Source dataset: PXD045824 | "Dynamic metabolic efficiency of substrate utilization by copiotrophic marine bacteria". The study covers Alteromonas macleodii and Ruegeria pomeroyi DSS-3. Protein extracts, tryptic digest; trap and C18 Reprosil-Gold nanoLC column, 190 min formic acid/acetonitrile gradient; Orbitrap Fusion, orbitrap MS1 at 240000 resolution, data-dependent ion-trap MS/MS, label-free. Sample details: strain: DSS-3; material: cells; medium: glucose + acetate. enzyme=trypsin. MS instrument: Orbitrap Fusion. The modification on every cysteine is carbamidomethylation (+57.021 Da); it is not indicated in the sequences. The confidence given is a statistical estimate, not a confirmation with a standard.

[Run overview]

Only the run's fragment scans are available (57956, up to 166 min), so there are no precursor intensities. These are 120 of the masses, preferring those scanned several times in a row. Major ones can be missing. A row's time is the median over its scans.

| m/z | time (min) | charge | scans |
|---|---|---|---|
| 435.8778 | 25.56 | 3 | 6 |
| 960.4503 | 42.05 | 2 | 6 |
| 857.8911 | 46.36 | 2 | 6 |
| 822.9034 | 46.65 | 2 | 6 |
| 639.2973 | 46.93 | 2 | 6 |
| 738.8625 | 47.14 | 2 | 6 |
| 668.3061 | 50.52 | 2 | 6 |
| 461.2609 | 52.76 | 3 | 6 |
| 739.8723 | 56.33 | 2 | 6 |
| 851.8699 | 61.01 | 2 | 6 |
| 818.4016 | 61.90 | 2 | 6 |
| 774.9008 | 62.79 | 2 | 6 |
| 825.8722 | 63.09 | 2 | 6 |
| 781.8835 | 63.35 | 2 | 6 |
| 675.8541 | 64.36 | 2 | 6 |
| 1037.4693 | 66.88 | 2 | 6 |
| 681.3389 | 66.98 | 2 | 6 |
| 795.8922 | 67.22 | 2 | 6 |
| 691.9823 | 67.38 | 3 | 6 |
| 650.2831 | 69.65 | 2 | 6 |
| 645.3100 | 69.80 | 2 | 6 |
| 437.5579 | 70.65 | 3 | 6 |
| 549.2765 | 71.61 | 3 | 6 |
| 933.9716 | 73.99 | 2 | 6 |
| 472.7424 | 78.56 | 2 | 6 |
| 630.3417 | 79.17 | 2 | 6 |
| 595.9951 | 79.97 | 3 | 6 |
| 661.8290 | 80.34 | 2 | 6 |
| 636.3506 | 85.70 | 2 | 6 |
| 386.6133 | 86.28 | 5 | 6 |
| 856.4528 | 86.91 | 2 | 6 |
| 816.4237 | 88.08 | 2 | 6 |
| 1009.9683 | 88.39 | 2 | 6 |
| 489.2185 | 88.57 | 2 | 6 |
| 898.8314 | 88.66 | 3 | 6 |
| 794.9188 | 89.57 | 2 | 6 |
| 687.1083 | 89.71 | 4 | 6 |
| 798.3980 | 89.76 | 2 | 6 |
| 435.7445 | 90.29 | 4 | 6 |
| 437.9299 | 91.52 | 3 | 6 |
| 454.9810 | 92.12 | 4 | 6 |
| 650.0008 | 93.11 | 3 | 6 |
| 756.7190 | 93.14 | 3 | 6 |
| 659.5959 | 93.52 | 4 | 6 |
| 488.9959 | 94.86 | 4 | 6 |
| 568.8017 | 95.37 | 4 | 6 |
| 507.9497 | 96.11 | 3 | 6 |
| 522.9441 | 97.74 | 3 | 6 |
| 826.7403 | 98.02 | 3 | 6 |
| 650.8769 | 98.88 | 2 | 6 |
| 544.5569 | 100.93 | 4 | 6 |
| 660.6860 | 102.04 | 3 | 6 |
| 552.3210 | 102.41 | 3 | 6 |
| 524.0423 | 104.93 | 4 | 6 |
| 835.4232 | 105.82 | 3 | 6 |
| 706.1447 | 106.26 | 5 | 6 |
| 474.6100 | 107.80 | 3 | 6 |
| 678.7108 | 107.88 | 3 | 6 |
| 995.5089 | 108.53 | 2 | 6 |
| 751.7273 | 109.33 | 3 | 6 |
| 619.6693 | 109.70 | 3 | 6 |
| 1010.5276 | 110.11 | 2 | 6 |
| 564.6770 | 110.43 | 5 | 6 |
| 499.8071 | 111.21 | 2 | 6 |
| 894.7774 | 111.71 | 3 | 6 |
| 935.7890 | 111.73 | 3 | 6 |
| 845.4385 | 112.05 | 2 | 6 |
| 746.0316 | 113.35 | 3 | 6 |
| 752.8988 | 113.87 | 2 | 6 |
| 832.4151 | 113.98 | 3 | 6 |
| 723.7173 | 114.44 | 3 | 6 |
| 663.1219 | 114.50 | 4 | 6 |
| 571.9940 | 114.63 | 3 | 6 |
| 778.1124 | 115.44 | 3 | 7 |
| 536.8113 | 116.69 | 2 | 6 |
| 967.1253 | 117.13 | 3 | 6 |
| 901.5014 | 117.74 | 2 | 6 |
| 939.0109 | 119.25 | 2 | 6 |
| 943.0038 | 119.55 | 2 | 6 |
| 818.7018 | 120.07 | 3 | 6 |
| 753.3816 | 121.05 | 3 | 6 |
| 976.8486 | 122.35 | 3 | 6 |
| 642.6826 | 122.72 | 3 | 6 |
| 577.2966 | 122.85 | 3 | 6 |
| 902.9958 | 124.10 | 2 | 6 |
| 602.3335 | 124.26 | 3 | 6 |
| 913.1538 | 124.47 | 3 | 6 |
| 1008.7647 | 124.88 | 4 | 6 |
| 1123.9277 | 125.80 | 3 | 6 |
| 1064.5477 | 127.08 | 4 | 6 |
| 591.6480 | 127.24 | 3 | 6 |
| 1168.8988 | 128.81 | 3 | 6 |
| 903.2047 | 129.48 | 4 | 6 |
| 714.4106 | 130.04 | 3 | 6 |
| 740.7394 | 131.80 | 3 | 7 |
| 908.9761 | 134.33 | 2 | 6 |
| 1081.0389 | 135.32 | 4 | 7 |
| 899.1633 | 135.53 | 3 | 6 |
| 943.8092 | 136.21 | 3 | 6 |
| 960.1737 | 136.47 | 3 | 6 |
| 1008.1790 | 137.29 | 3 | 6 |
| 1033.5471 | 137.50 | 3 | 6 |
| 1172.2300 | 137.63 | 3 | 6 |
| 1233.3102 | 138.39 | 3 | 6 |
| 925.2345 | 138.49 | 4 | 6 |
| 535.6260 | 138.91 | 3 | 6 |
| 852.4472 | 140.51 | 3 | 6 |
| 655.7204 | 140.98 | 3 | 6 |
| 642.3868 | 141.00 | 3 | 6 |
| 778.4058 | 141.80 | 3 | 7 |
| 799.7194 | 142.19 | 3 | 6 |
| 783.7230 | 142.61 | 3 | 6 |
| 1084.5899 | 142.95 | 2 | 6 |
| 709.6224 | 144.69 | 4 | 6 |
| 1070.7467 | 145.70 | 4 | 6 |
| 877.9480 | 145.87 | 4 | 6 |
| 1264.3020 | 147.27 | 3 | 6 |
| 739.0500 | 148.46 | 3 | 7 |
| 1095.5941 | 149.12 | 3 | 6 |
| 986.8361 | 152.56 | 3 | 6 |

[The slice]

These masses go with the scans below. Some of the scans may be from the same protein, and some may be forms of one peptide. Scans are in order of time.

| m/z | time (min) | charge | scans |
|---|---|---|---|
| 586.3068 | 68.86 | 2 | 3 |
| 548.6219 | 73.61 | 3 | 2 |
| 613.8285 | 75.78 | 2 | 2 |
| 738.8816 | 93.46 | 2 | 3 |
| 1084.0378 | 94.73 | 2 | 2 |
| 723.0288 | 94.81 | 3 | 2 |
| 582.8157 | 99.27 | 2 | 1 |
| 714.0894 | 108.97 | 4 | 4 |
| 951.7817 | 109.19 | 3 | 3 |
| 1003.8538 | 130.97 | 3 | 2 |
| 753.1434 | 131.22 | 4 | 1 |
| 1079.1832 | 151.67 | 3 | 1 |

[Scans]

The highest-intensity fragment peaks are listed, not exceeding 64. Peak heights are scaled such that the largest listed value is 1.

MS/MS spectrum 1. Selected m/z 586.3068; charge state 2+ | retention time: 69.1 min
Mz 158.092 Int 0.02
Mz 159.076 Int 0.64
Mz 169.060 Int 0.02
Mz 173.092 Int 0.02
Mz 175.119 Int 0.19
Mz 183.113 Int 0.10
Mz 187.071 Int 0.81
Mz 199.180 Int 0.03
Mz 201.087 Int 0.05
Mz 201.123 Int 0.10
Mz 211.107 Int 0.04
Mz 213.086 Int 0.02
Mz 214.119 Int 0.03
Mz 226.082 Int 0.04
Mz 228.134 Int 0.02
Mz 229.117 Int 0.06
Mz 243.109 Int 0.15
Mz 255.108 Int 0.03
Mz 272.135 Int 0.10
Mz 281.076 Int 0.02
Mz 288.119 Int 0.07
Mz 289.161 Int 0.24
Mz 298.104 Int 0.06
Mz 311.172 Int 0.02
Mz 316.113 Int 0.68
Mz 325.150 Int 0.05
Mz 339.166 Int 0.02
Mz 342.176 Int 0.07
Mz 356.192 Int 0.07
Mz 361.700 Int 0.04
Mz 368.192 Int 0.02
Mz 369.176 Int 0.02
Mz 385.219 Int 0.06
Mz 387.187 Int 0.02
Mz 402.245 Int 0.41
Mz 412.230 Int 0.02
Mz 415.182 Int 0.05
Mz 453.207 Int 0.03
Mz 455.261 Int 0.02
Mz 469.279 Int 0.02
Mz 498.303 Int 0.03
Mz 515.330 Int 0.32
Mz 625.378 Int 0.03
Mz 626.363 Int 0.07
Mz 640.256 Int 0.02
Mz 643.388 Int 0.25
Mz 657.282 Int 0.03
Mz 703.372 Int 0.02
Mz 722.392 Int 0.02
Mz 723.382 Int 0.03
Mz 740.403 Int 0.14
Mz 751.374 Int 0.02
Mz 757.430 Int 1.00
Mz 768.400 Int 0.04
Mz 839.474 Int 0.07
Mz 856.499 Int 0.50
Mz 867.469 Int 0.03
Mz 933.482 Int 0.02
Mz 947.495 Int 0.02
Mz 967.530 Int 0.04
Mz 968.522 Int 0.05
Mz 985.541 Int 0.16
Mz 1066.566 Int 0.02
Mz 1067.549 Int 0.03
Best candidate: DAEVNQILNR 99%
From: Transcription termination/antitermination protein NusG (nusG, Q5LMP7)
Annotated peaks: y_1-NH3 = 158.092 | a_2 = 159.076 | b_2-H2O = 169.060 | internal AE-CO = 173.092 | y_1 = 175.119 | b_2 = 187.071 | internal AE = 201.087 | internal EV-CO = 201.123 | internal EV-H2O = 211.107 | internal VN = 214.119 | internal LN = 228.134 | internal EV = 229.117 | internal NQ = 243.109 | y_2-NH3 = 272.135 | a_3 = 288.119 | y_2 = 289.161 | b_3-H2O = 298.104 | b_3 = 316.113 | internal VNQ = 342.176 | internal NQI = 356.192 | y_3-NH3 = 385.219 | a_4 = 387.187 | y_3 = 402.245 | b_4 = 415.182 | internal VNQI = 455.261 | internal NQIL = 469.279 | y_4-NH3 = 498.303 | y_4 = 515.330 | y_5-NH3 = 626.363 | b_6-NH3 = 640.256 | y_5 = 643.388 | b_6 = 657.282 | y_6-NH3 = 740.403 | y_6 = 757.430 | y_7-NH3 = 839.474 | y_7 = 856.499 | y_8-H2O = 967.530 | y_8-NH3 = 968.522 | y_8 = 985.541

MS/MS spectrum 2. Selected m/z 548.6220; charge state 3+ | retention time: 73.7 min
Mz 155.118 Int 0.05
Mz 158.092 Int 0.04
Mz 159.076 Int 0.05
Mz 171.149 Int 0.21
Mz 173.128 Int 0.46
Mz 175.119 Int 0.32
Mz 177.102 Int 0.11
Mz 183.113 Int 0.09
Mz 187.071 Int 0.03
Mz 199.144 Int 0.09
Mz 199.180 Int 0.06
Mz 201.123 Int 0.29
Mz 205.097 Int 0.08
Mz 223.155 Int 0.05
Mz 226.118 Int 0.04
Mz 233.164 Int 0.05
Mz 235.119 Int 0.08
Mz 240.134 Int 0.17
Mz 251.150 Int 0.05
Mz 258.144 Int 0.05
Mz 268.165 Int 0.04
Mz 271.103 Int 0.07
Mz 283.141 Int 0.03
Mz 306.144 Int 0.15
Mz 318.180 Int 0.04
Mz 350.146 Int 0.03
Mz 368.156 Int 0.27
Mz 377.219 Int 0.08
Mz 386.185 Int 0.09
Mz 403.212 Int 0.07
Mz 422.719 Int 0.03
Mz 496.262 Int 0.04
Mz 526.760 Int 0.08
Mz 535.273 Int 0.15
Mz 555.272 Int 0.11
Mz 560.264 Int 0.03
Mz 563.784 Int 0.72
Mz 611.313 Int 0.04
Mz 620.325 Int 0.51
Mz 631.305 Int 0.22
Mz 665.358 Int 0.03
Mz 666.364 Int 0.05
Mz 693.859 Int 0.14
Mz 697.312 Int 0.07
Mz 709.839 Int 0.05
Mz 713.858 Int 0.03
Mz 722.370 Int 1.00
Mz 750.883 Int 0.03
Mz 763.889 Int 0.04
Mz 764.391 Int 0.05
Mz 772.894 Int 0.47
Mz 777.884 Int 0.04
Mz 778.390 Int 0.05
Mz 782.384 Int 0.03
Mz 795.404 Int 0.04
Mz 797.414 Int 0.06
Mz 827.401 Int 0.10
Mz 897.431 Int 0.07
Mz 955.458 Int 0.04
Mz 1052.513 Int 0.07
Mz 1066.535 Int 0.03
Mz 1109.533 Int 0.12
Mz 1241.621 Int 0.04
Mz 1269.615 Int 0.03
Best candidate: VTGFLGPQGRPMPMR 99%
From: Transcription termination/antitermination protein NusG (nusG, Q5LMP7)
Annotated peaks: y_1-NH3 = 158.092 | internal TG = 159.076 | a_2 = 173.128 | y_1 = 175.119 | internal GF-CO = 177.102 | b_2-H2O = 183.113 | b_2 = 201.123 | internal GF = 205.097 | internal PQ = 226.118 | b_3-H2O = 240.134 | b_3 = 258.144 | internal LGP = 268.165 | internal GPQ = 283.141 | internal TGF = 306.144 | internal GFL = 318.180 | y_3-NH3 = 386.185 | y_3 = 403.212 | y_7^2+ = 422.719 | y_9-NH3^2+ = 526.760 | y_9^2+ = 535.273 | y_10-NH3^2+ = 555.272 | y_10^2+ = 563.784 | y_11^2+ = 620.325 | y_5 = 631.305 | y_12^2+ = 693.859 | y_13-NH3^2+ = 713.858 | y_13^2+ = 722.370 | y_14-H2O^2+ = 763.889 | y_14-H2O^2+ iso1 = 764.391 | y_14^2+ = 772.894 | y_7-NH3 = 827.401 | y_8-NH3 = 955.458 | y_9-NH3 = 1052.513 | y_10-NH3 = 1109.533

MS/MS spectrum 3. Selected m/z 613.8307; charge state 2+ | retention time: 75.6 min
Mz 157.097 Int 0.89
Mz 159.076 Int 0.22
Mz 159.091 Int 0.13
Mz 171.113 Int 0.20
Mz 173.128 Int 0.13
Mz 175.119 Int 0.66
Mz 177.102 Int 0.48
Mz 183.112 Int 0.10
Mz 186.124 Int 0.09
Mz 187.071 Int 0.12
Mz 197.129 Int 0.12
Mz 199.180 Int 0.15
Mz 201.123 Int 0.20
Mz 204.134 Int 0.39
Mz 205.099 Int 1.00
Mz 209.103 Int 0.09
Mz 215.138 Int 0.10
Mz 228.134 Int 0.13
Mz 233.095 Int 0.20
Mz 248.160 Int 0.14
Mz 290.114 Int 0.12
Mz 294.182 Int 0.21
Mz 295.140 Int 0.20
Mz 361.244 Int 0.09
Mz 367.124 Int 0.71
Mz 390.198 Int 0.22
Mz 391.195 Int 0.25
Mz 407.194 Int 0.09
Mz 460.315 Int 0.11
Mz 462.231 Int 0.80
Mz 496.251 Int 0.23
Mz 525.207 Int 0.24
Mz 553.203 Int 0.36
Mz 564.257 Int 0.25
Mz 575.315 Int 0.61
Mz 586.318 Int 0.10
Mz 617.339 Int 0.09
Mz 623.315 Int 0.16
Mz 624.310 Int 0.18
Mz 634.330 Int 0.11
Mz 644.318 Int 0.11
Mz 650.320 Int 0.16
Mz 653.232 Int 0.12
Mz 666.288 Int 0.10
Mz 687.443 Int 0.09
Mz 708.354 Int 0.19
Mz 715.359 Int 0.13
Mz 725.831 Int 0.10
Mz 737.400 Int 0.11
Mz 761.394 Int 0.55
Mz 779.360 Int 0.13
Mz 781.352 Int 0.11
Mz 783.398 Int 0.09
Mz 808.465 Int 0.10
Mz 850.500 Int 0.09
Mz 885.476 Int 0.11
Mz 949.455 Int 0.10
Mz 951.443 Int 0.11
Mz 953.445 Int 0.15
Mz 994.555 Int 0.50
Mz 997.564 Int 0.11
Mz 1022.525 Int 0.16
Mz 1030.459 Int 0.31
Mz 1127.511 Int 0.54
Best candidate: TMGSYVQVITK 90%
From: Uncharacterized protein (SPO0285, Q5LX77)
Annotated peaks: a_2 = 205.099 | b_2 = 233.095 | y_2 = 248.160 | b_3 = 290.114 | y_3 = 361.244 | y_4 = 460.315 | y_6 = 687.443 | y_7 = 850.500 | y_9 = 994.555

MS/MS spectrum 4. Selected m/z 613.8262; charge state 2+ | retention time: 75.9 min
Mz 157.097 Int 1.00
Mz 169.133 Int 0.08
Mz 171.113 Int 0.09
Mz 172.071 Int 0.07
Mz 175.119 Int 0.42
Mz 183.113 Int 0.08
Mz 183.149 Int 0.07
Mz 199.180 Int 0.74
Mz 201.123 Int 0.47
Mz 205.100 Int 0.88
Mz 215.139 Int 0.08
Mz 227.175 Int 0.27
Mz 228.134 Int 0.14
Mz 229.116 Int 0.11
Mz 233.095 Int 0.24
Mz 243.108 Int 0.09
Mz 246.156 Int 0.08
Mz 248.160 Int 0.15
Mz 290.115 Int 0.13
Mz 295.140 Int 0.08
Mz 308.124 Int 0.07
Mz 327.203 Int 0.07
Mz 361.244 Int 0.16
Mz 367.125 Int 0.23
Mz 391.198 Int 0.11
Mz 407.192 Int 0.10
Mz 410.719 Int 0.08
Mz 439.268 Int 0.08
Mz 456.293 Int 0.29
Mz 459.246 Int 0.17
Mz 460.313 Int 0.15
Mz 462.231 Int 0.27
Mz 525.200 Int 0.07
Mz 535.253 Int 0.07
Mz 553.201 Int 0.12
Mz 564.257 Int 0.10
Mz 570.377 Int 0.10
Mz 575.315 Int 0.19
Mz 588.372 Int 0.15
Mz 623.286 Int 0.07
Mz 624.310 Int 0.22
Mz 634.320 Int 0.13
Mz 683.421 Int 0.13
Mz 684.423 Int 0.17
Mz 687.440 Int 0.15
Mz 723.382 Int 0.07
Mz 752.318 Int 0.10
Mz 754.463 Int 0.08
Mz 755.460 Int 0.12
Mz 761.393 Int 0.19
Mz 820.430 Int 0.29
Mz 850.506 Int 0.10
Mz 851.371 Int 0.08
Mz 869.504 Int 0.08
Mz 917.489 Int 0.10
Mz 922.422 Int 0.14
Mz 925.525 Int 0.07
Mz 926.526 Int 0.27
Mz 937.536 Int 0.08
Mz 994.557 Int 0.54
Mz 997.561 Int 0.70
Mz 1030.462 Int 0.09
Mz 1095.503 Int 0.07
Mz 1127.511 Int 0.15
Same precursor as scan 3 and at about the same time. Recurring here: scan 3's b_2, b_3, y_2, y_3, y_4, y_6, y_7 and y_9.
Best candidate: TMGSYVQVITK 99%
From: Uncharacterized protein (SPO0285, Q5LX77)
Annotated peaks: a_2 = 205.100 | b_2 = 233.095 | y_2 = 248.160 | b_3 = 290.115 | internal GSY = 308.124 | internal VQV = 327.203 | y_3 = 361.244 | internal YVQ = 391.198 | internal GSYV = 407.192 | y_4 = 460.313 | y_5 = 588.372 | y_6 = 687.440 | y_7 = 850.506 | y_8 = 937.536 | y_9 = 994.557
Probable second peptide in the scan: DLGEAHEVAPPVSNFTR/3 at m/z 613.64, with y_1 = 175.119 | b_2 = 229.116 | y_5 = 624.310 | y_6 = 723.382 | b_7 = 752.318 | y_7 = 820.430 | y_8 = 917.489 | b_9 = 922.422

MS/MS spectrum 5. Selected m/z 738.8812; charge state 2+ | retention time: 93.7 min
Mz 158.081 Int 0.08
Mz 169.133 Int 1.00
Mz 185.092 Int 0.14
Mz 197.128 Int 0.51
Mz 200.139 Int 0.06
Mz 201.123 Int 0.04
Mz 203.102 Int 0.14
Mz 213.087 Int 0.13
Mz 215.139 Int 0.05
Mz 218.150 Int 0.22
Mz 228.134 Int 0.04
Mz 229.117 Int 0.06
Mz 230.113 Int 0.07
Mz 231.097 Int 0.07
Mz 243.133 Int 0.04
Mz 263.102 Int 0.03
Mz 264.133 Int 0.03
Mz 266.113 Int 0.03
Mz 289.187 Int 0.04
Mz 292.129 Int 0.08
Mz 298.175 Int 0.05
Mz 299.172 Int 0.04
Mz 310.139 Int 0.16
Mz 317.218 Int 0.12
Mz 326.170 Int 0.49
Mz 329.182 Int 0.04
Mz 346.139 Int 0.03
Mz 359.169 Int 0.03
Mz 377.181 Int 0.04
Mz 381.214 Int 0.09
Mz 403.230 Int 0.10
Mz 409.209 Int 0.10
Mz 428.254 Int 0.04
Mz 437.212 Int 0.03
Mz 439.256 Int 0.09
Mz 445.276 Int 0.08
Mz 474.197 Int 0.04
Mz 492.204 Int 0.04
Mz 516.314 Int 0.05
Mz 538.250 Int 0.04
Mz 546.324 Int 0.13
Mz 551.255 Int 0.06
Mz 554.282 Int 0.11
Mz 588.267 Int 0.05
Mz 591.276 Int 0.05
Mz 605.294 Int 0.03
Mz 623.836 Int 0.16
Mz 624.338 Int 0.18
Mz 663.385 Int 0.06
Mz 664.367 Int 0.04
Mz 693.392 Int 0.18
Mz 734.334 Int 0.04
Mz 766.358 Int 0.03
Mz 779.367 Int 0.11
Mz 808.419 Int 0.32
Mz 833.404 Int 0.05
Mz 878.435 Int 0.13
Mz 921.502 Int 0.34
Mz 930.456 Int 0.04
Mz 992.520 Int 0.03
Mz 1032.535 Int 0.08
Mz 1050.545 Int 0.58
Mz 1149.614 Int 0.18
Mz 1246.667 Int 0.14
Best candidate: ETPVELDFTQVAK 99%
From: Transcription termination/antitermination protein NusG (nusG, Q5LMP7)
Annotated peaks: internal PV-CO = 169.133 | internal PV = 197.128 | y_2-H2O = 200.139 | y_2-NH3 = 201.123 | a_2 = 203.102 | b_2-H2O = 213.087 | internal EL-CO = 215.139 | y_2 = 218.150 | internal QV = 228.134 | internal VE = 229.117 | internal TQ = 230.113 | b_2 = 231.097 | internal EL = 243.133 | internal DF = 263.102 | internal TPV = 298.175 | internal QVA = 299.172 | b_3-H2O = 310.139 | y_3 = 317.218 | internal PVE = 326.170 | internal TQV = 329.182 | internal FTQ-H2O = 359.169 | internal FTQ = 377.181 | b_4-H2O = 409.209 | y_4-NH3 = 428.254 | internal PVEL = 439.256 | y_4 = 445.276 | b_5-H2O = 538.250 | y_5 = 546.324 | internal PVELD = 554.282 | y_11^2+ = 623.836 | y_11^2+ iso1 = 624.338 | y_6 = 693.392 | b_7-H2O = 766.358 | y_7 = 808.419 | y_8 = 921.502 | y_9-H2O = 1032.535 | y_9 = 1050.545 | y_10 = 1149.614 | y_11 = 1246.667
Probable second peptide in the scan: LGEHNIDVLEGNEQFINAAK/3 at m/z 737.71, with y_3 = 289.187 | y_4 = 403.230 | b_4 = 437.212 | y_5 = 516.314 | b_5 = 551.255 | y_6 = 663.385 | b_7 = 779.367 | b_8 = 878.435

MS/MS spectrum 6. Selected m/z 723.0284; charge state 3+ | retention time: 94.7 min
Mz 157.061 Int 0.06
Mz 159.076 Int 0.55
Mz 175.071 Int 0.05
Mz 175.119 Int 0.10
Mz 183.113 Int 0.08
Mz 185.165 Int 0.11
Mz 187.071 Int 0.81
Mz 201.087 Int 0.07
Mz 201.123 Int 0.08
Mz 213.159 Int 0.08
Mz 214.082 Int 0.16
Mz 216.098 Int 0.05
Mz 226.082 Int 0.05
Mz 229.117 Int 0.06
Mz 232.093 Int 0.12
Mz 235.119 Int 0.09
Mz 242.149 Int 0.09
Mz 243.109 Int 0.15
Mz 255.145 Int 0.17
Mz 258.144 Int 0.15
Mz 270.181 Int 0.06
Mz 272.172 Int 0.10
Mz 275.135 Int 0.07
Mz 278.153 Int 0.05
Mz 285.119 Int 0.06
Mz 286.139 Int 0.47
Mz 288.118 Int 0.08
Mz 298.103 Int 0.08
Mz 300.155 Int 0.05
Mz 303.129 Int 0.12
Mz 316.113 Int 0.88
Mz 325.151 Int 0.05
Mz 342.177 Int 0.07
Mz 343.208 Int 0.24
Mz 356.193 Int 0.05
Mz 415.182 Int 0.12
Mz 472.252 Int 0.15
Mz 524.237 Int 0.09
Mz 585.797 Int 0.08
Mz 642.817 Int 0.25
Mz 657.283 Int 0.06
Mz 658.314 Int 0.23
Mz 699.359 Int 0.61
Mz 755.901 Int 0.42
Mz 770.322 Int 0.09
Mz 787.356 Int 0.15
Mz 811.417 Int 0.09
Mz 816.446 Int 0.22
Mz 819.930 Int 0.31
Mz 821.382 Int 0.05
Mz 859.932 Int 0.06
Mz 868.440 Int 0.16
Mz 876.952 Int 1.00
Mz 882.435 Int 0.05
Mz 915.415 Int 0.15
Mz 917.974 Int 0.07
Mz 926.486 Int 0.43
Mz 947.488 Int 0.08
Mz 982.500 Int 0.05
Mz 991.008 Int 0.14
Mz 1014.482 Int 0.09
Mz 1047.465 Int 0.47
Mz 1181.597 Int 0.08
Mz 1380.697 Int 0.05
Compared with scan 1, this peptide measures about 995.46 Da heavier. The peaks in common include that scan's b_2, b_3, b_4, b_6 and y_1.
Best candidate: DAEVNQILNRVQEGEEAPR 99%
From: Transcription termination/antitermination protein NusG (nusG, Q5LMP7)
Annotated peaks: a_2 = 159.076 | y_1 = 175.119 | b_2 = 187.071 | internal AE = 201.087 | internal EV-CO = 201.123 | internal EV = 229.117 | internal QI = 242.149 | internal NQ = 243.109 | y_2-NH3 = 255.145 | y_2 = 272.172 | a_3 = 288.118 | b_3-H2O = 298.103 | internal AEV = 300.155 | b_3 = 316.113 | internal VNQ = 342.177 | y_3 = 343.208 | internal NQI = 356.193 | b_4 = 415.182 | y_4 = 472.252 | y_10^2+ = 585.797 | y_11^2+ = 642.817 | b_6 = 657.283 | y_6 = 658.314 | y_12^2+ = 699.359 | y_13^2+ = 755.901 | y_7 = 787.356 | y_14-NH3^2+ = 811.417 | y_14^2+ = 819.930 | y_15-NH3^2+ = 868.440 | y_15^2+ = 876.952 | y_8 = 915.415 | y_16-NH3^2+ = 917.974 | y_16^2+ = 926.486 | y_17-NH3^2+ = 982.500 | y_17^2+ = 991.008 | y_9 = 1014.482
Probable second peptide in the scan: SSGALVGLYQDGKTEMAPHMPTSEAALK/4 at m/z 723.11, with b_2 = 175.071 | b_3 = 232.093 | b_4 = 303.129 | y_8 = 816.446 | y_9 = 947.488 | y_11 = 1181.597

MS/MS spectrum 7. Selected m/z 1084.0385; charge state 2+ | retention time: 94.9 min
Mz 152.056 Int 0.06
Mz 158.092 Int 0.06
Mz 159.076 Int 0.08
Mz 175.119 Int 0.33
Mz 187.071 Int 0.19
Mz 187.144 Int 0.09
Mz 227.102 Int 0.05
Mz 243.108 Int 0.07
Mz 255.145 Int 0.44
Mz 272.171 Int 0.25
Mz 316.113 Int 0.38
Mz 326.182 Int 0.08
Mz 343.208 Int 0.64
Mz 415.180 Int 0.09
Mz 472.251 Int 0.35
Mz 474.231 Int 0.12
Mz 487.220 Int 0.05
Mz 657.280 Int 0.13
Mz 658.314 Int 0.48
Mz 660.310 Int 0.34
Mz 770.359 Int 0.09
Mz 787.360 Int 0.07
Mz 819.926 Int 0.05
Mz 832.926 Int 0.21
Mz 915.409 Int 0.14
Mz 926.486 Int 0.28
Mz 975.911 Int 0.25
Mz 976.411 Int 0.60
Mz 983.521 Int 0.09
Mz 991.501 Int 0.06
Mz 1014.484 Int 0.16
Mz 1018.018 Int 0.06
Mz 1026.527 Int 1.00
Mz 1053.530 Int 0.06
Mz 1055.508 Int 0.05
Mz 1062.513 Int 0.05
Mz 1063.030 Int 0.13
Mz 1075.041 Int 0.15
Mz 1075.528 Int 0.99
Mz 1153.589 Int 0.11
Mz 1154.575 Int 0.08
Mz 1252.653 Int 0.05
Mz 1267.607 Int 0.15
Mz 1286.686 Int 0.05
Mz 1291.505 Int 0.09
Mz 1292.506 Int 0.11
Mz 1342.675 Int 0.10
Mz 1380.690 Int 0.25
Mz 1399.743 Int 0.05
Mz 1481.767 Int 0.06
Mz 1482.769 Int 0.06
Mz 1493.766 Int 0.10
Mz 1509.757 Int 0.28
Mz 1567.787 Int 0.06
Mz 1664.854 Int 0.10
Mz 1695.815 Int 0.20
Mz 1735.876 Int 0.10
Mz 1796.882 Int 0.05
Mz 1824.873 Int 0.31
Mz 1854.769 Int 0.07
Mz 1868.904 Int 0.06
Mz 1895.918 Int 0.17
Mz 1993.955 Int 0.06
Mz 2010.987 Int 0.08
The same neutral mass as scan 6, at another charge and at about the same time. Recurring here: scan 6's y_3, y_4, y_6, y_7, y_8, y_9, y_14^2+ and y_16^2+.
Best candidate: DAEVNQILNRVQEGEEAPR 99%
From: Transcription termination/antitermination protein NusG (nusG, Q5LMP7)
Annotated peaks: y_1-NH3 = 158.092 | a_2 = 159.076 | y_1 = 175.119 | b_2 = 187.071 | internal NQ = 243.108 | y_2-NH3 = 255.145 | y_2 = 272.171 | b_3 = 316.113 | y_3-NH3 = 326.182 | y_3 = 343.208 | b_4 = 415.180 | y_4 = 472.251 | b_6 = 657.280 | y_6 = 658.314 | b_7 = 770.359 | y_7 = 787.360 | y_14^2+ = 819.926 | y_8 = 915.409 | y_16^2+ = 926.486 | y_9 = 1014.484 | y_18-NH3^2+ = 1018.018 | y_18^2+ = 1026.527 | precursor-H2O^2+ = 1075.041 | precursor-NH3^2+ = 1075.528 | b_10 = 1153.589 | b_11 = 1252.653 | y_11-NH3 = 1267.607 | y_12-NH3 = 1380.690 | a_13 = 1481.767 | a_13 iso1 = 1482.769 | y_13-NH3 = 1493.766 | b_13 = 1509.757 | b_15 = 1695.815 | y_15-NH3 = 1735.876 | a_16 = 1796.882 | b_16 = 1824.873 | b_17 = 1895.918

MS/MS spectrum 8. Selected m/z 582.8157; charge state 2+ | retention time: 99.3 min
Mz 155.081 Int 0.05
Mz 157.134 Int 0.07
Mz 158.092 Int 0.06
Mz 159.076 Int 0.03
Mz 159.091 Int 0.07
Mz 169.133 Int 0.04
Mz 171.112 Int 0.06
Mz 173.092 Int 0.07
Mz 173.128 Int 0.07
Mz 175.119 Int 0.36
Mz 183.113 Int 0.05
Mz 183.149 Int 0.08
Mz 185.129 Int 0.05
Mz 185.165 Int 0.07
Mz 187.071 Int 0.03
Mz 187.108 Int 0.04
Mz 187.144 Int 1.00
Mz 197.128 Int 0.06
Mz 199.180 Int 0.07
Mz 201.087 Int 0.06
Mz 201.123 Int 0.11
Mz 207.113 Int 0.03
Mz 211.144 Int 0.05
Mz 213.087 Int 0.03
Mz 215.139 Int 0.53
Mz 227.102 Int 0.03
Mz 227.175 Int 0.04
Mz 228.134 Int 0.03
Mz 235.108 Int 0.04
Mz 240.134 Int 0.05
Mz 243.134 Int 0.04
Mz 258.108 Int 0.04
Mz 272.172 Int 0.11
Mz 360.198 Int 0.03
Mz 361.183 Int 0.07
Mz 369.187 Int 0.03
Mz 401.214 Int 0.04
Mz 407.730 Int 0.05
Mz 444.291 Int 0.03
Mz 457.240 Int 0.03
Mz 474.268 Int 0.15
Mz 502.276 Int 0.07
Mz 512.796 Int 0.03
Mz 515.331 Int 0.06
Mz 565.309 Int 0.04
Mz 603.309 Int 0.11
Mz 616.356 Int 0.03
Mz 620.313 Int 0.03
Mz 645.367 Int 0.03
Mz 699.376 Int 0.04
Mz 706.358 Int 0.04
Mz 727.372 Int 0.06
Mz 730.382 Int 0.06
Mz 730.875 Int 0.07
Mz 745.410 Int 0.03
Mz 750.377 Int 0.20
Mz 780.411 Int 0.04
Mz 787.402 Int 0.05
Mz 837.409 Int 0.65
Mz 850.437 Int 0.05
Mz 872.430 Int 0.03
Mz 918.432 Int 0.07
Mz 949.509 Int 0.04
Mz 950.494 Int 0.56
Best candidate: TLISFEIGER 99%
From: Transcription termination/antitermination protein NusG (nusG, Q5LMP7)
Annotated peaks: y_1-NH3 = 158.092 | internal GE-CO = 159.076 | internal IG = 171.112 | internal IS-CO = 173.128 | y_1 = 175.119 | internal IS-H2O = 183.113 | internal GE = 187.071 | a_2 = 187.144 | b_2-H2O = 197.128 | internal LI-CO = 199.180 | internal IS = 201.123 | internal SF-CO = 207.113 | b_2 = 215.139 | internal LI = 227.175 | internal SF = 235.108 | internal EI = 243.134 | y_3 = 361.183 | y_4-NH3 = 457.240 | y_4 = 474.268 | y_5 = 603.309 | y_6 = 750.377 | y_7 = 837.409 | y_8 = 950.494

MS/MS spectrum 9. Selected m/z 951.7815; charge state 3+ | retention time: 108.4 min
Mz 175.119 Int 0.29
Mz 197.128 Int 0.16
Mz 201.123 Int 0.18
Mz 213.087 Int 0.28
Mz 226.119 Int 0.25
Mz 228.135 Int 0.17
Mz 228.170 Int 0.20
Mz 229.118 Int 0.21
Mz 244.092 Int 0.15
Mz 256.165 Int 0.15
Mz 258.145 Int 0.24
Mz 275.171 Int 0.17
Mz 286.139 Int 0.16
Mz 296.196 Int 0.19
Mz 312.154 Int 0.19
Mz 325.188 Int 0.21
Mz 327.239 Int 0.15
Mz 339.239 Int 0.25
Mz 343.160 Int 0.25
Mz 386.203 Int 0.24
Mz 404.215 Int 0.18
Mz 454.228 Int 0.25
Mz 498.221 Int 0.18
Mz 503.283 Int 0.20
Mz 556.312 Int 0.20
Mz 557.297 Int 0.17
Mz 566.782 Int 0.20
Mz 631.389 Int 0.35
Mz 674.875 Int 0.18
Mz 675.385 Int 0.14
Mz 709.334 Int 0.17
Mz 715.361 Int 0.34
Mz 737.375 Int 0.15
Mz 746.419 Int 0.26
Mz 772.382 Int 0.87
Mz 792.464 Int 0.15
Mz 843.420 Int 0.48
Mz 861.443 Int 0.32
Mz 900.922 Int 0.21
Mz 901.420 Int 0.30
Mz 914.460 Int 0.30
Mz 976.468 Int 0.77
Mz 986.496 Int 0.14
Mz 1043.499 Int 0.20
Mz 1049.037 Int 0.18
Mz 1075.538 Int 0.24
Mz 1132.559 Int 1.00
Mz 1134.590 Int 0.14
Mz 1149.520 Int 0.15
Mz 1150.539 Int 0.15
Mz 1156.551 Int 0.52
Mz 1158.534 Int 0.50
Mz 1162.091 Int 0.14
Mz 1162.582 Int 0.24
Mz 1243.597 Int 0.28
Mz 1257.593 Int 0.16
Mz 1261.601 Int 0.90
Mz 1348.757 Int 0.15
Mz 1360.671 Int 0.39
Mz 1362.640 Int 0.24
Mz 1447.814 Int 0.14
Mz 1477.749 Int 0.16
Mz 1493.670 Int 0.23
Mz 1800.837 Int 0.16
Best candidate: VKVNDGPFEGFDGMVEGVDDDSQKLR 99%
From: Transcription termination/antitermination protein NusG (nusG, Q5LMP7)
Annotated peaks: y_1 = 175.119 | internal VE-CO = 201.123 | b_2 = 228.170 | internal VE = 229.118 | internal VEG = 286.139 | b_3 = 327.239 | b_5 = 556.312 | y_10^2+ = 566.782 | y_5 = 631.389 | y_6 = 746.419 | y_7 = 861.443 | y_8 = 976.468 | b_9 = 986.496 | y_9 = 1075.538 | y_10 = 1132.559 | y_21^2+ = 1149.520 | y_11-H2O = 1243.597 | y_11 = 1261.601 | y_12 = 1360.671 | b_13 = 1362.640 | b_14 = 1493.670
Probable second peptide in the scan: LTVGADPLKPQVEVFVDEAAGPDVEQK/3 at m/z 951.16, with y_2 = 275.171 | y_3 = 404.215 | y_4 = 503.283 | b_6 = 557.297 | y_6 = 715.361 | y_7 = 772.382 | y_8 = 843.420 | y_9 = 914.460 | y_10 = 1043.499 | y_11 = 1158.534 | y_12 = 1257.593 | b_14 = 1447.814

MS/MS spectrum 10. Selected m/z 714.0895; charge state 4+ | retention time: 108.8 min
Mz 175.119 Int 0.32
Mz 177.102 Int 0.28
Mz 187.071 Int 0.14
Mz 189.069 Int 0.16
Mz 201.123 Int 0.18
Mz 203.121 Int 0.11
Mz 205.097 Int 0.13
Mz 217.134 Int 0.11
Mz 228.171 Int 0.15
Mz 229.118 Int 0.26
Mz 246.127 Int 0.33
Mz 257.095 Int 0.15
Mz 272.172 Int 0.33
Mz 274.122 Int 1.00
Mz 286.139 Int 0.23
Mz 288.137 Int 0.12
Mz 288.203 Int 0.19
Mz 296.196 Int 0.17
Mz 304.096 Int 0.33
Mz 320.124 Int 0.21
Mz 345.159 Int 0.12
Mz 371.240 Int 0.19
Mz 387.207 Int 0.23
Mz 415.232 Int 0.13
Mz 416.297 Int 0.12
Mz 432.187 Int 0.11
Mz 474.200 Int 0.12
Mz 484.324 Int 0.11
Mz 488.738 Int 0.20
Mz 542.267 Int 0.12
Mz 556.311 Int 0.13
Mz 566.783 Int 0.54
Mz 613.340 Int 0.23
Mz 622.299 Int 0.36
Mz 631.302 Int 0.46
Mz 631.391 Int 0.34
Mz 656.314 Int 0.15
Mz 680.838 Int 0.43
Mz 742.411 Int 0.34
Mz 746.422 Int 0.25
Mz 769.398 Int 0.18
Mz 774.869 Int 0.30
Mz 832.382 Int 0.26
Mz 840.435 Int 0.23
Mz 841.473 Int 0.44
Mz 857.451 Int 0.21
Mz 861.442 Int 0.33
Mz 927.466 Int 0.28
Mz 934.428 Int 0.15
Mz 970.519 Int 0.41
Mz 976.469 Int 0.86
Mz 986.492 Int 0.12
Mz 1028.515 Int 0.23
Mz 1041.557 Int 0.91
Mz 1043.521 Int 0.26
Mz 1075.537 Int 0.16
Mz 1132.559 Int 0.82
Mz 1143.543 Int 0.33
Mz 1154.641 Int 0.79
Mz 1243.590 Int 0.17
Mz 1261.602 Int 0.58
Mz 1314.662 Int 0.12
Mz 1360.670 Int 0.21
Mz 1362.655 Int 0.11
The same neutral mass as scan 9, at another charge and at about the same time. Recurring here: scan 9's y_6, y_7, y_8, y_9, y_10, y_10^2+, y_11 and y_12.
Best candidate: VKVNDGPFEGFDGMVEGVDDDSQKLR 99%
From: Transcription termination/antitermination protein NusG (nusG, Q5LMP7)
Annotated peaks: y_1 = 175.119 | internal GF-CO = 177.102 | internal EG = 187.071 | internal GM = 189.069 | internal VE-CO = 201.123 | internal GF = 205.097 | b_2 = 228.171 | internal VE = 229.118 | internal VEG = 286.139 | internal GMV = 288.137 | y_2 = 288.203 | internal DGM = 304.096 | internal GFD = 320.124 | y_3 = 416.297 | y_8^2+ = 488.738 | b_5 = 556.311 | y_10^2+ = 566.783 | y_11-H2O^2+ = 622.299 | y_11^2+ = 631.302 | y_5 = 631.391 | y_12^2+ = 680.838 | y_6 = 746.422 | y_14^2+ = 774.869 | y_15^2+ = 832.382 | b_8 = 857.451 | y_7 = 861.442 | y_17^2+ = 934.428 | y_8 = 976.469 | b_9 = 986.492 | b_10 = 1043.521 | y_9 = 1075.537 | y_10 = 1132.559 | y_11-H2O = 1243.590 | y_11 = 1261.602 | y_12 = 1360.670

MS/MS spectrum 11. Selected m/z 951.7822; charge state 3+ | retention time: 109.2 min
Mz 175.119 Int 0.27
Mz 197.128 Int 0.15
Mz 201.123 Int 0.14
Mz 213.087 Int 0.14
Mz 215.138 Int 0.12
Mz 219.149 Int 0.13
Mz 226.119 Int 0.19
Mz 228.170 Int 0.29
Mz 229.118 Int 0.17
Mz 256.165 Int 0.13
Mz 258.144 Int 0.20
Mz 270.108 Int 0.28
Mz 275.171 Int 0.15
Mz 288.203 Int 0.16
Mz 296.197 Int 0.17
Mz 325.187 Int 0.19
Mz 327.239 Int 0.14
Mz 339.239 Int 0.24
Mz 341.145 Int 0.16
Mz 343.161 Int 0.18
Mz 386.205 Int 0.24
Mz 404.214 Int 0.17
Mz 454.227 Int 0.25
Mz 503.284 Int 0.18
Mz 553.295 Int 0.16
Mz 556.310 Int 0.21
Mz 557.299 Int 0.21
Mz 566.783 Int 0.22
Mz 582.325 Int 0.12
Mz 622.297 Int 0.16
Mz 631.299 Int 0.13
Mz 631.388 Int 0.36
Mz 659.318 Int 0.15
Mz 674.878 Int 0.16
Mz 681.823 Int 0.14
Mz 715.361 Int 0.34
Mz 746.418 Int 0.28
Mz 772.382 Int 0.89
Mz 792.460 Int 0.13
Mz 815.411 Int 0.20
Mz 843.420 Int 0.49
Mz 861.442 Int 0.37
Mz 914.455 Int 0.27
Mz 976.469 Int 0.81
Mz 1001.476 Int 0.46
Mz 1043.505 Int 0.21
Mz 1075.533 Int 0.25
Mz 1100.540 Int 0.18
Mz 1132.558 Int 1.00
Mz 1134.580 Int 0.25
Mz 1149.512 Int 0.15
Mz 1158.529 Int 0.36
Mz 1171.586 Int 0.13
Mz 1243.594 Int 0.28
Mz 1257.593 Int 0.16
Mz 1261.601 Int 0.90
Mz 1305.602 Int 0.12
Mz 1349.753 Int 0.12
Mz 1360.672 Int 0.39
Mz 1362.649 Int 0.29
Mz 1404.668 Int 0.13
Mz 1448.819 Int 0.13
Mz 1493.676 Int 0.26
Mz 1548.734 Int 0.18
The same precursor as scan 9. Shared peaks include that scan's y_7, y_8, y_9, y_10, y_10^2+, y_11, y_12 and y_21^2+.
Best candidate: VKVNDGPFEGFDGMVEGVDDDSQKLR 99%
From: Transcription termination/antitermination protein NusG (nusG, Q5LMP7)
Annotated peaks: y_1 = 175.119 | internal VE-CO = 201.123 | b_2 = 228.170 | internal VE = 229.118 | internal DGP = 270.108 | y_2 = 288.203 | b_3 = 327.239 | b_5 = 556.310 | y_10^2+ = 566.783 | y_11-H2O^2+ = 622.297 | y_11^2+ = 631.299 | y_5 = 631.388 | b_13^2+ = 681.823 | y_6 = 746.418 | y_7 = 861.442 | y_8 = 976.469 | b_10 = 1043.505 | y_9 = 1075.533 | y_10 = 1132.558 | y_21^2+ = 1149.512 | y_11-H2O = 1243.594 | y_11 = 1261.601 | b_12 = 1305.602 | y_12 = 1360.672 | b_14 = 1493.676 | y_14 = 1548.734
Probable second peptide in the scan: LTVGADPLKPQVEVFVDEAAGPDVEQK/3 at m/z 951.16, with b_2 = 215.138 | y_2 = 275.171 | y_3 = 404.214 | y_4 = 503.284 | y_6 = 715.361 | y_7 = 772.382 | y_8 = 843.420 | y_9 = 914.455 | y_11 = 1158.529 | y_12 = 1257.593 | y_13 = 1404.668

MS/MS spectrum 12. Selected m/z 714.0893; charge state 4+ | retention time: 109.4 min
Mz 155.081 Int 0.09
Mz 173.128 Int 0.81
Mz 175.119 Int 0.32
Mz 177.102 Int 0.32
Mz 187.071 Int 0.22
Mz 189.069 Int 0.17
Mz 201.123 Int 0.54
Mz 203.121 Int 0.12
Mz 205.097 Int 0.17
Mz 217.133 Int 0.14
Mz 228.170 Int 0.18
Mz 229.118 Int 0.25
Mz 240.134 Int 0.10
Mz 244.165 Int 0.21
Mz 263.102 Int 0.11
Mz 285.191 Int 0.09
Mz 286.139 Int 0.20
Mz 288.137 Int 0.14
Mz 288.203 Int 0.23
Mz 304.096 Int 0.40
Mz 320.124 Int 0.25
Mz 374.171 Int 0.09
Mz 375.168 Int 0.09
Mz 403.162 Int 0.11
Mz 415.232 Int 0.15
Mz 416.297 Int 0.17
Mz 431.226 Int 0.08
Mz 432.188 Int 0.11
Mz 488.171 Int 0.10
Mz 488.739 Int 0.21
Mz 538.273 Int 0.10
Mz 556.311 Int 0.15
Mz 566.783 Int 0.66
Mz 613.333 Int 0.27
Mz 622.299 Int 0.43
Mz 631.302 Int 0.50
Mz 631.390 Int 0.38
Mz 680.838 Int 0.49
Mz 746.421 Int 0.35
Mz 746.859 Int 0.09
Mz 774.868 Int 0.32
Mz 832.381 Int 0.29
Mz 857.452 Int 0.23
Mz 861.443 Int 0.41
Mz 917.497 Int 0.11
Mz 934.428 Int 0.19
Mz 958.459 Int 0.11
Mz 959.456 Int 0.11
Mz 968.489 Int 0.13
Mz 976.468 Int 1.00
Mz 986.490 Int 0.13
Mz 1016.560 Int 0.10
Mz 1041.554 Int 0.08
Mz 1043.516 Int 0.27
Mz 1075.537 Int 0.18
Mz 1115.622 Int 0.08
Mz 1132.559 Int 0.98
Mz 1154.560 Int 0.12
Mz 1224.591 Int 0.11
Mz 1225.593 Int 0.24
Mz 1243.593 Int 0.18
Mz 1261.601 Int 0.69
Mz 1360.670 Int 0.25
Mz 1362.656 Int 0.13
Same precursor as scan 10. The peaks in common include that scan's y_10^2+, y_11, y_11^2+, y_12, y_12^2+, y_14^2+, y_15^2+ and y_17^2+.
Best candidate: VKVNDGPFEGFDGMVEGVDDDSQKLR 99%
From: Transcription termination/antitermination protein NusG (nusG, Q5LMP7)
Annotated peaks: internal GP = 155.081 | y_1 = 175.119 | internal GF-CO = 177.102 | internal EG = 187.071 | internal GM = 189.069 | internal VE-CO = 201.123 | internal GF = 205.097 | b_2 = 228.170 | internal VE = 229.118 | internal FD = 263.102 | internal VEG = 286.139 | internal GMV = 288.137 | y_2 = 288.203 | internal DGM = 304.096 | internal GFD = 320.124 | internal PFE = 374.171 | internal DGMV = 403.162 | y_3 = 416.297 | y_7^2+ = 431.226 | y_8^2+ = 488.739 | y_9^2+ = 538.273 | b_5 = 556.311 | y_10^2+ = 566.783 | b_6 = 613.333 | y_11-H2O^2+ = 622.299 | y_11^2+ = 631.302 | y_5 = 631.390 | y_12^2+ = 680.838 | y_6 = 746.421 | y_14^2+ = 774.868 | y_15^2+ = 832.381 | b_8 = 857.452 | y_7 = 861.443 | y_17^2+ = 934.428 | y_8-H2O = 958.459 | y_8-H2O iso1 = 959.456 | b_9-H2O = 968.489 | y_8 = 976.468 | b_9 = 986.490 | b_10 = 1043.516 | y_9 = 1075.537 | y_10 = 1132.559 | y_11-H2O = 1243.593 | y_11 = 1261.601 | y_12 = 1360.670

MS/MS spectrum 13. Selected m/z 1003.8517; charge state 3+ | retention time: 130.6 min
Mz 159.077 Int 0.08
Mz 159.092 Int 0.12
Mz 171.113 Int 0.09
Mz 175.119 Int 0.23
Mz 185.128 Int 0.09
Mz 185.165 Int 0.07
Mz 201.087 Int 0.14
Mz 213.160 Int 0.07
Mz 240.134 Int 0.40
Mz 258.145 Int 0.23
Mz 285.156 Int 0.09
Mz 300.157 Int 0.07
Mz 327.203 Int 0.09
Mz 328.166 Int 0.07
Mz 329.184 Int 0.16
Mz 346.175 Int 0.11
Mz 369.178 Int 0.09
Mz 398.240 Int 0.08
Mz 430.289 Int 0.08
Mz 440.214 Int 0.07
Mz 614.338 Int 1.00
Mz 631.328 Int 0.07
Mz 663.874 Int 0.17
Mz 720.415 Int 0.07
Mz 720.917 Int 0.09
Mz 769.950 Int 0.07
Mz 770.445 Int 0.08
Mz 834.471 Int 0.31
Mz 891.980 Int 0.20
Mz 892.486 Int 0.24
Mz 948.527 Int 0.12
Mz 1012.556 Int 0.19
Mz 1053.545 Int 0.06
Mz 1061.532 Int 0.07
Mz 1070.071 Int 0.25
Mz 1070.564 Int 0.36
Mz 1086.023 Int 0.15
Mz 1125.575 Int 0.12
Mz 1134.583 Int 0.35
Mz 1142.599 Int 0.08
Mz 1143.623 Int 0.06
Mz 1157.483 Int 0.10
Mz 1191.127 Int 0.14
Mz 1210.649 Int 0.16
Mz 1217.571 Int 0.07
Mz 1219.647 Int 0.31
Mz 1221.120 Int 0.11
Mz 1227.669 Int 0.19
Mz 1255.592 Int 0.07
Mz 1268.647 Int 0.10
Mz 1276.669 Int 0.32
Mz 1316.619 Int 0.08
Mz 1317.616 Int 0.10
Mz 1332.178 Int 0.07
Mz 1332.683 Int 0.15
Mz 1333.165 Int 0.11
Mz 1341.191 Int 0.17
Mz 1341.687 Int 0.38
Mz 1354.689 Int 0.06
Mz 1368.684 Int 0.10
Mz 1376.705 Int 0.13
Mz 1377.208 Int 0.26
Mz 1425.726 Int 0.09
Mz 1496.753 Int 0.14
Best candidate: ASVAENGLEDQIDEVLVPTEEVIEVRR 99%
From: Transcription termination/antitermination protein NusG (nusG, Q5LMP7)
Annotated peaks: b_2 = 159.077 | internal VA = 171.113 | y_1 = 175.119 | internal VL-CO = 185.165 | internal AE = 201.087 | internal VL = 213.160 | b_3-H2O = 240.134 | b_3 = 258.145 | internal NGL = 285.156 | internal VAE = 300.157 | b_4 = 329.184 | y_3 = 430.289 | b_5-H2O = 440.214 | y_10^2+ = 614.338 | y_11^2+ = 663.874 | y_12^2+ = 720.415 | y_12^2+ iso1 = 720.917 | y_13^2+ = 769.950 | y_13^2+ iso1 = 770.445 | y_14^2+ = 834.471 | y_15^2+ = 891.980 | y_15^2+ iso1 = 892.486 | y_16^2+ = 948.527 | y_17^2+ = 1012.556 | y_18^2+ = 1070.071 | y_18^2+ iso1 = 1070.564 | y_19^2+ = 1134.583 | y_20^2+ = 1191.127 | y_10-NH3 = 1210.649 | y_21^2+ = 1219.647 | y_10 = 1227.669 | y_22^2+ = 1276.669 | y_23-H2O^2+ = 1332.178 | y_23-NH3^2+ = 1332.683 | y_23^2+ = 1341.191 | y_23^2+ iso1 = 1341.687 | y_24^2+ = 1376.705 | y_24^2+ iso1 = 1377.208

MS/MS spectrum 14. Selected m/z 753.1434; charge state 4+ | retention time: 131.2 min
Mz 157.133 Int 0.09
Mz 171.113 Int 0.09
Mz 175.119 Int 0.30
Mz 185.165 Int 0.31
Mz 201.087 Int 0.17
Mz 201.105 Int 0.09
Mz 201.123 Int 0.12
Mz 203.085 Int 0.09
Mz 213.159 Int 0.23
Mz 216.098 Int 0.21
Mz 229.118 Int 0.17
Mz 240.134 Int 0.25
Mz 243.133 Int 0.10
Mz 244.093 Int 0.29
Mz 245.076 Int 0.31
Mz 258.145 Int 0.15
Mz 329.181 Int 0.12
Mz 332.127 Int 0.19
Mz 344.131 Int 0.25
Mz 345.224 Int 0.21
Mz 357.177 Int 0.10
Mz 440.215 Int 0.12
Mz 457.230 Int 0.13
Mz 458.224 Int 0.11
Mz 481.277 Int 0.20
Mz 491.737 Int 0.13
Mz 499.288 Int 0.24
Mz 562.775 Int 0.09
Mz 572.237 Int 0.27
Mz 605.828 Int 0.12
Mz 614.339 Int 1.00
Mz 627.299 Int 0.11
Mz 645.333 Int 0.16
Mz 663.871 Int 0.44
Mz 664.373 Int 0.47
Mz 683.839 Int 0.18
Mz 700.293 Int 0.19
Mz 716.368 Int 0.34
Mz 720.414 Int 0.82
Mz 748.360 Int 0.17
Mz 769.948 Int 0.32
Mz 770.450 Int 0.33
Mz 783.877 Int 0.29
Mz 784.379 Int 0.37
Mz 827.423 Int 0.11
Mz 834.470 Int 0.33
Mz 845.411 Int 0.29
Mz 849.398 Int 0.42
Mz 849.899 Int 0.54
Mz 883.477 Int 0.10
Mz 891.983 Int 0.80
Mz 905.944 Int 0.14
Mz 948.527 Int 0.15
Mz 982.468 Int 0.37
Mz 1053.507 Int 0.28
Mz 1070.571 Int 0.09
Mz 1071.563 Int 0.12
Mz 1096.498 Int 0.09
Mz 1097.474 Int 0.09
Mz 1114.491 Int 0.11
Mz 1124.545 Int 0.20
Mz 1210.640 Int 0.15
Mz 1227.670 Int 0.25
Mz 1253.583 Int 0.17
Same neutral mass as scan 13, in a different charge state. Recurring here: scan 13's y_10, y_10^2+, y_11^2+, y_12^2+, y_13^2+, y_14^2+, y_15^2+ and y_16^2+.
Best candidate: ASVAENGLEDQIDEVLVPTEEVIEVRR 90%
From: Transcription termination/antitermination protein NusG (nusG, Q5LMP7)
Annotated peaks: y_1 = 175.119 | b_3-H2O = 240.134 | b_3 = 258.145 | b_4 = 329.181 | internal DQI = 357.177 | b_5-H2O = 440.215 | internal IDEV = 457.230 | b_5 = 458.224 | y_10-NH3^2+ = 605.828 | y_10^2+ = 614.339 | y_11^2+ = 663.871 | y_11^2+ iso1 = 664.373 | y_12^2+ = 720.414 | y_13^2+ = 769.948 | y_13^2+ iso1 = 770.450 | y_14^2+ = 834.470 | y_15-NH3^2+ = 883.477 | y_15^2+ = 891.983 | y_16^2+ = 948.527 | b_11-H2O = 1096.498 | b_11-NH3 = 1097.474 | b_11 = 1114.491 | y_10-NH3 = 1210.640 | y_10 = 1227.670

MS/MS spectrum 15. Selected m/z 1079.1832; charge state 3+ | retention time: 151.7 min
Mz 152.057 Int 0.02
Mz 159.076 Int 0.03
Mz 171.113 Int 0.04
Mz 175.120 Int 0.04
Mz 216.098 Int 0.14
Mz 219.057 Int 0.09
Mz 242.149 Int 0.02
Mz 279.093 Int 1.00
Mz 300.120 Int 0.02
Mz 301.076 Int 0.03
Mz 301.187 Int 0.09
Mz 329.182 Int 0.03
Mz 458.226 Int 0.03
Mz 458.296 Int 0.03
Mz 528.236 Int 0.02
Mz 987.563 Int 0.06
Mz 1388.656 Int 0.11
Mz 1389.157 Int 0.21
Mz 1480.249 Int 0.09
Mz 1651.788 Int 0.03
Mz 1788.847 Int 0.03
Best candidate: no confident match

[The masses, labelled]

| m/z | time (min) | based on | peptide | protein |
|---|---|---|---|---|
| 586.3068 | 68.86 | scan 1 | DAEVNQILNR | nusG |
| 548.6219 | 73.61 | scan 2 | VTGFLGPQGRPMPMR | nusG |
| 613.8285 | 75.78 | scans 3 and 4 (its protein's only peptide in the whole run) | TMGSYVQVITK | Uncharacterized protein (Q5LX77) (rests on one peptide) |
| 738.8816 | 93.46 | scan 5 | ETPVELDFTQVAK | nusG |
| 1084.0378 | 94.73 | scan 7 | DAEVNQILNRVQEGEEAPR | nusG |
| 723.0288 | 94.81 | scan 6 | DAEVNQILNRVQEGEEAPR | nusG |
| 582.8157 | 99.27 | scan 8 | TLISFEIGER | nusG |
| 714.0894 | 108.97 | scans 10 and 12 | VKVNDGPFEGFDGMVEGVDDDSQKLR | nusG |
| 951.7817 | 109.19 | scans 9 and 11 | VKVNDGPFEGFDGMVEGVDDDSQKLR | nusG |
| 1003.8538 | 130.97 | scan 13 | ASVAENGLEDQIDEVLVPTEEVIEVRR | nusG |
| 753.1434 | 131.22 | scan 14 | ASVAENGLEDQIDEVLVPTEEVIEVRR | nusG |
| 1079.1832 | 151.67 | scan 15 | unknown | - |

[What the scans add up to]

- Scans 1, 2, 5, 6, 7, 8, 9, 10, 11, 12, 13 and 14: 7 peptides of Transcription termination/antitermination protein NusG (nusG, Q5LMP7). These scans cover residues 24-50, 85-154 and 163-175 of its 177 residues.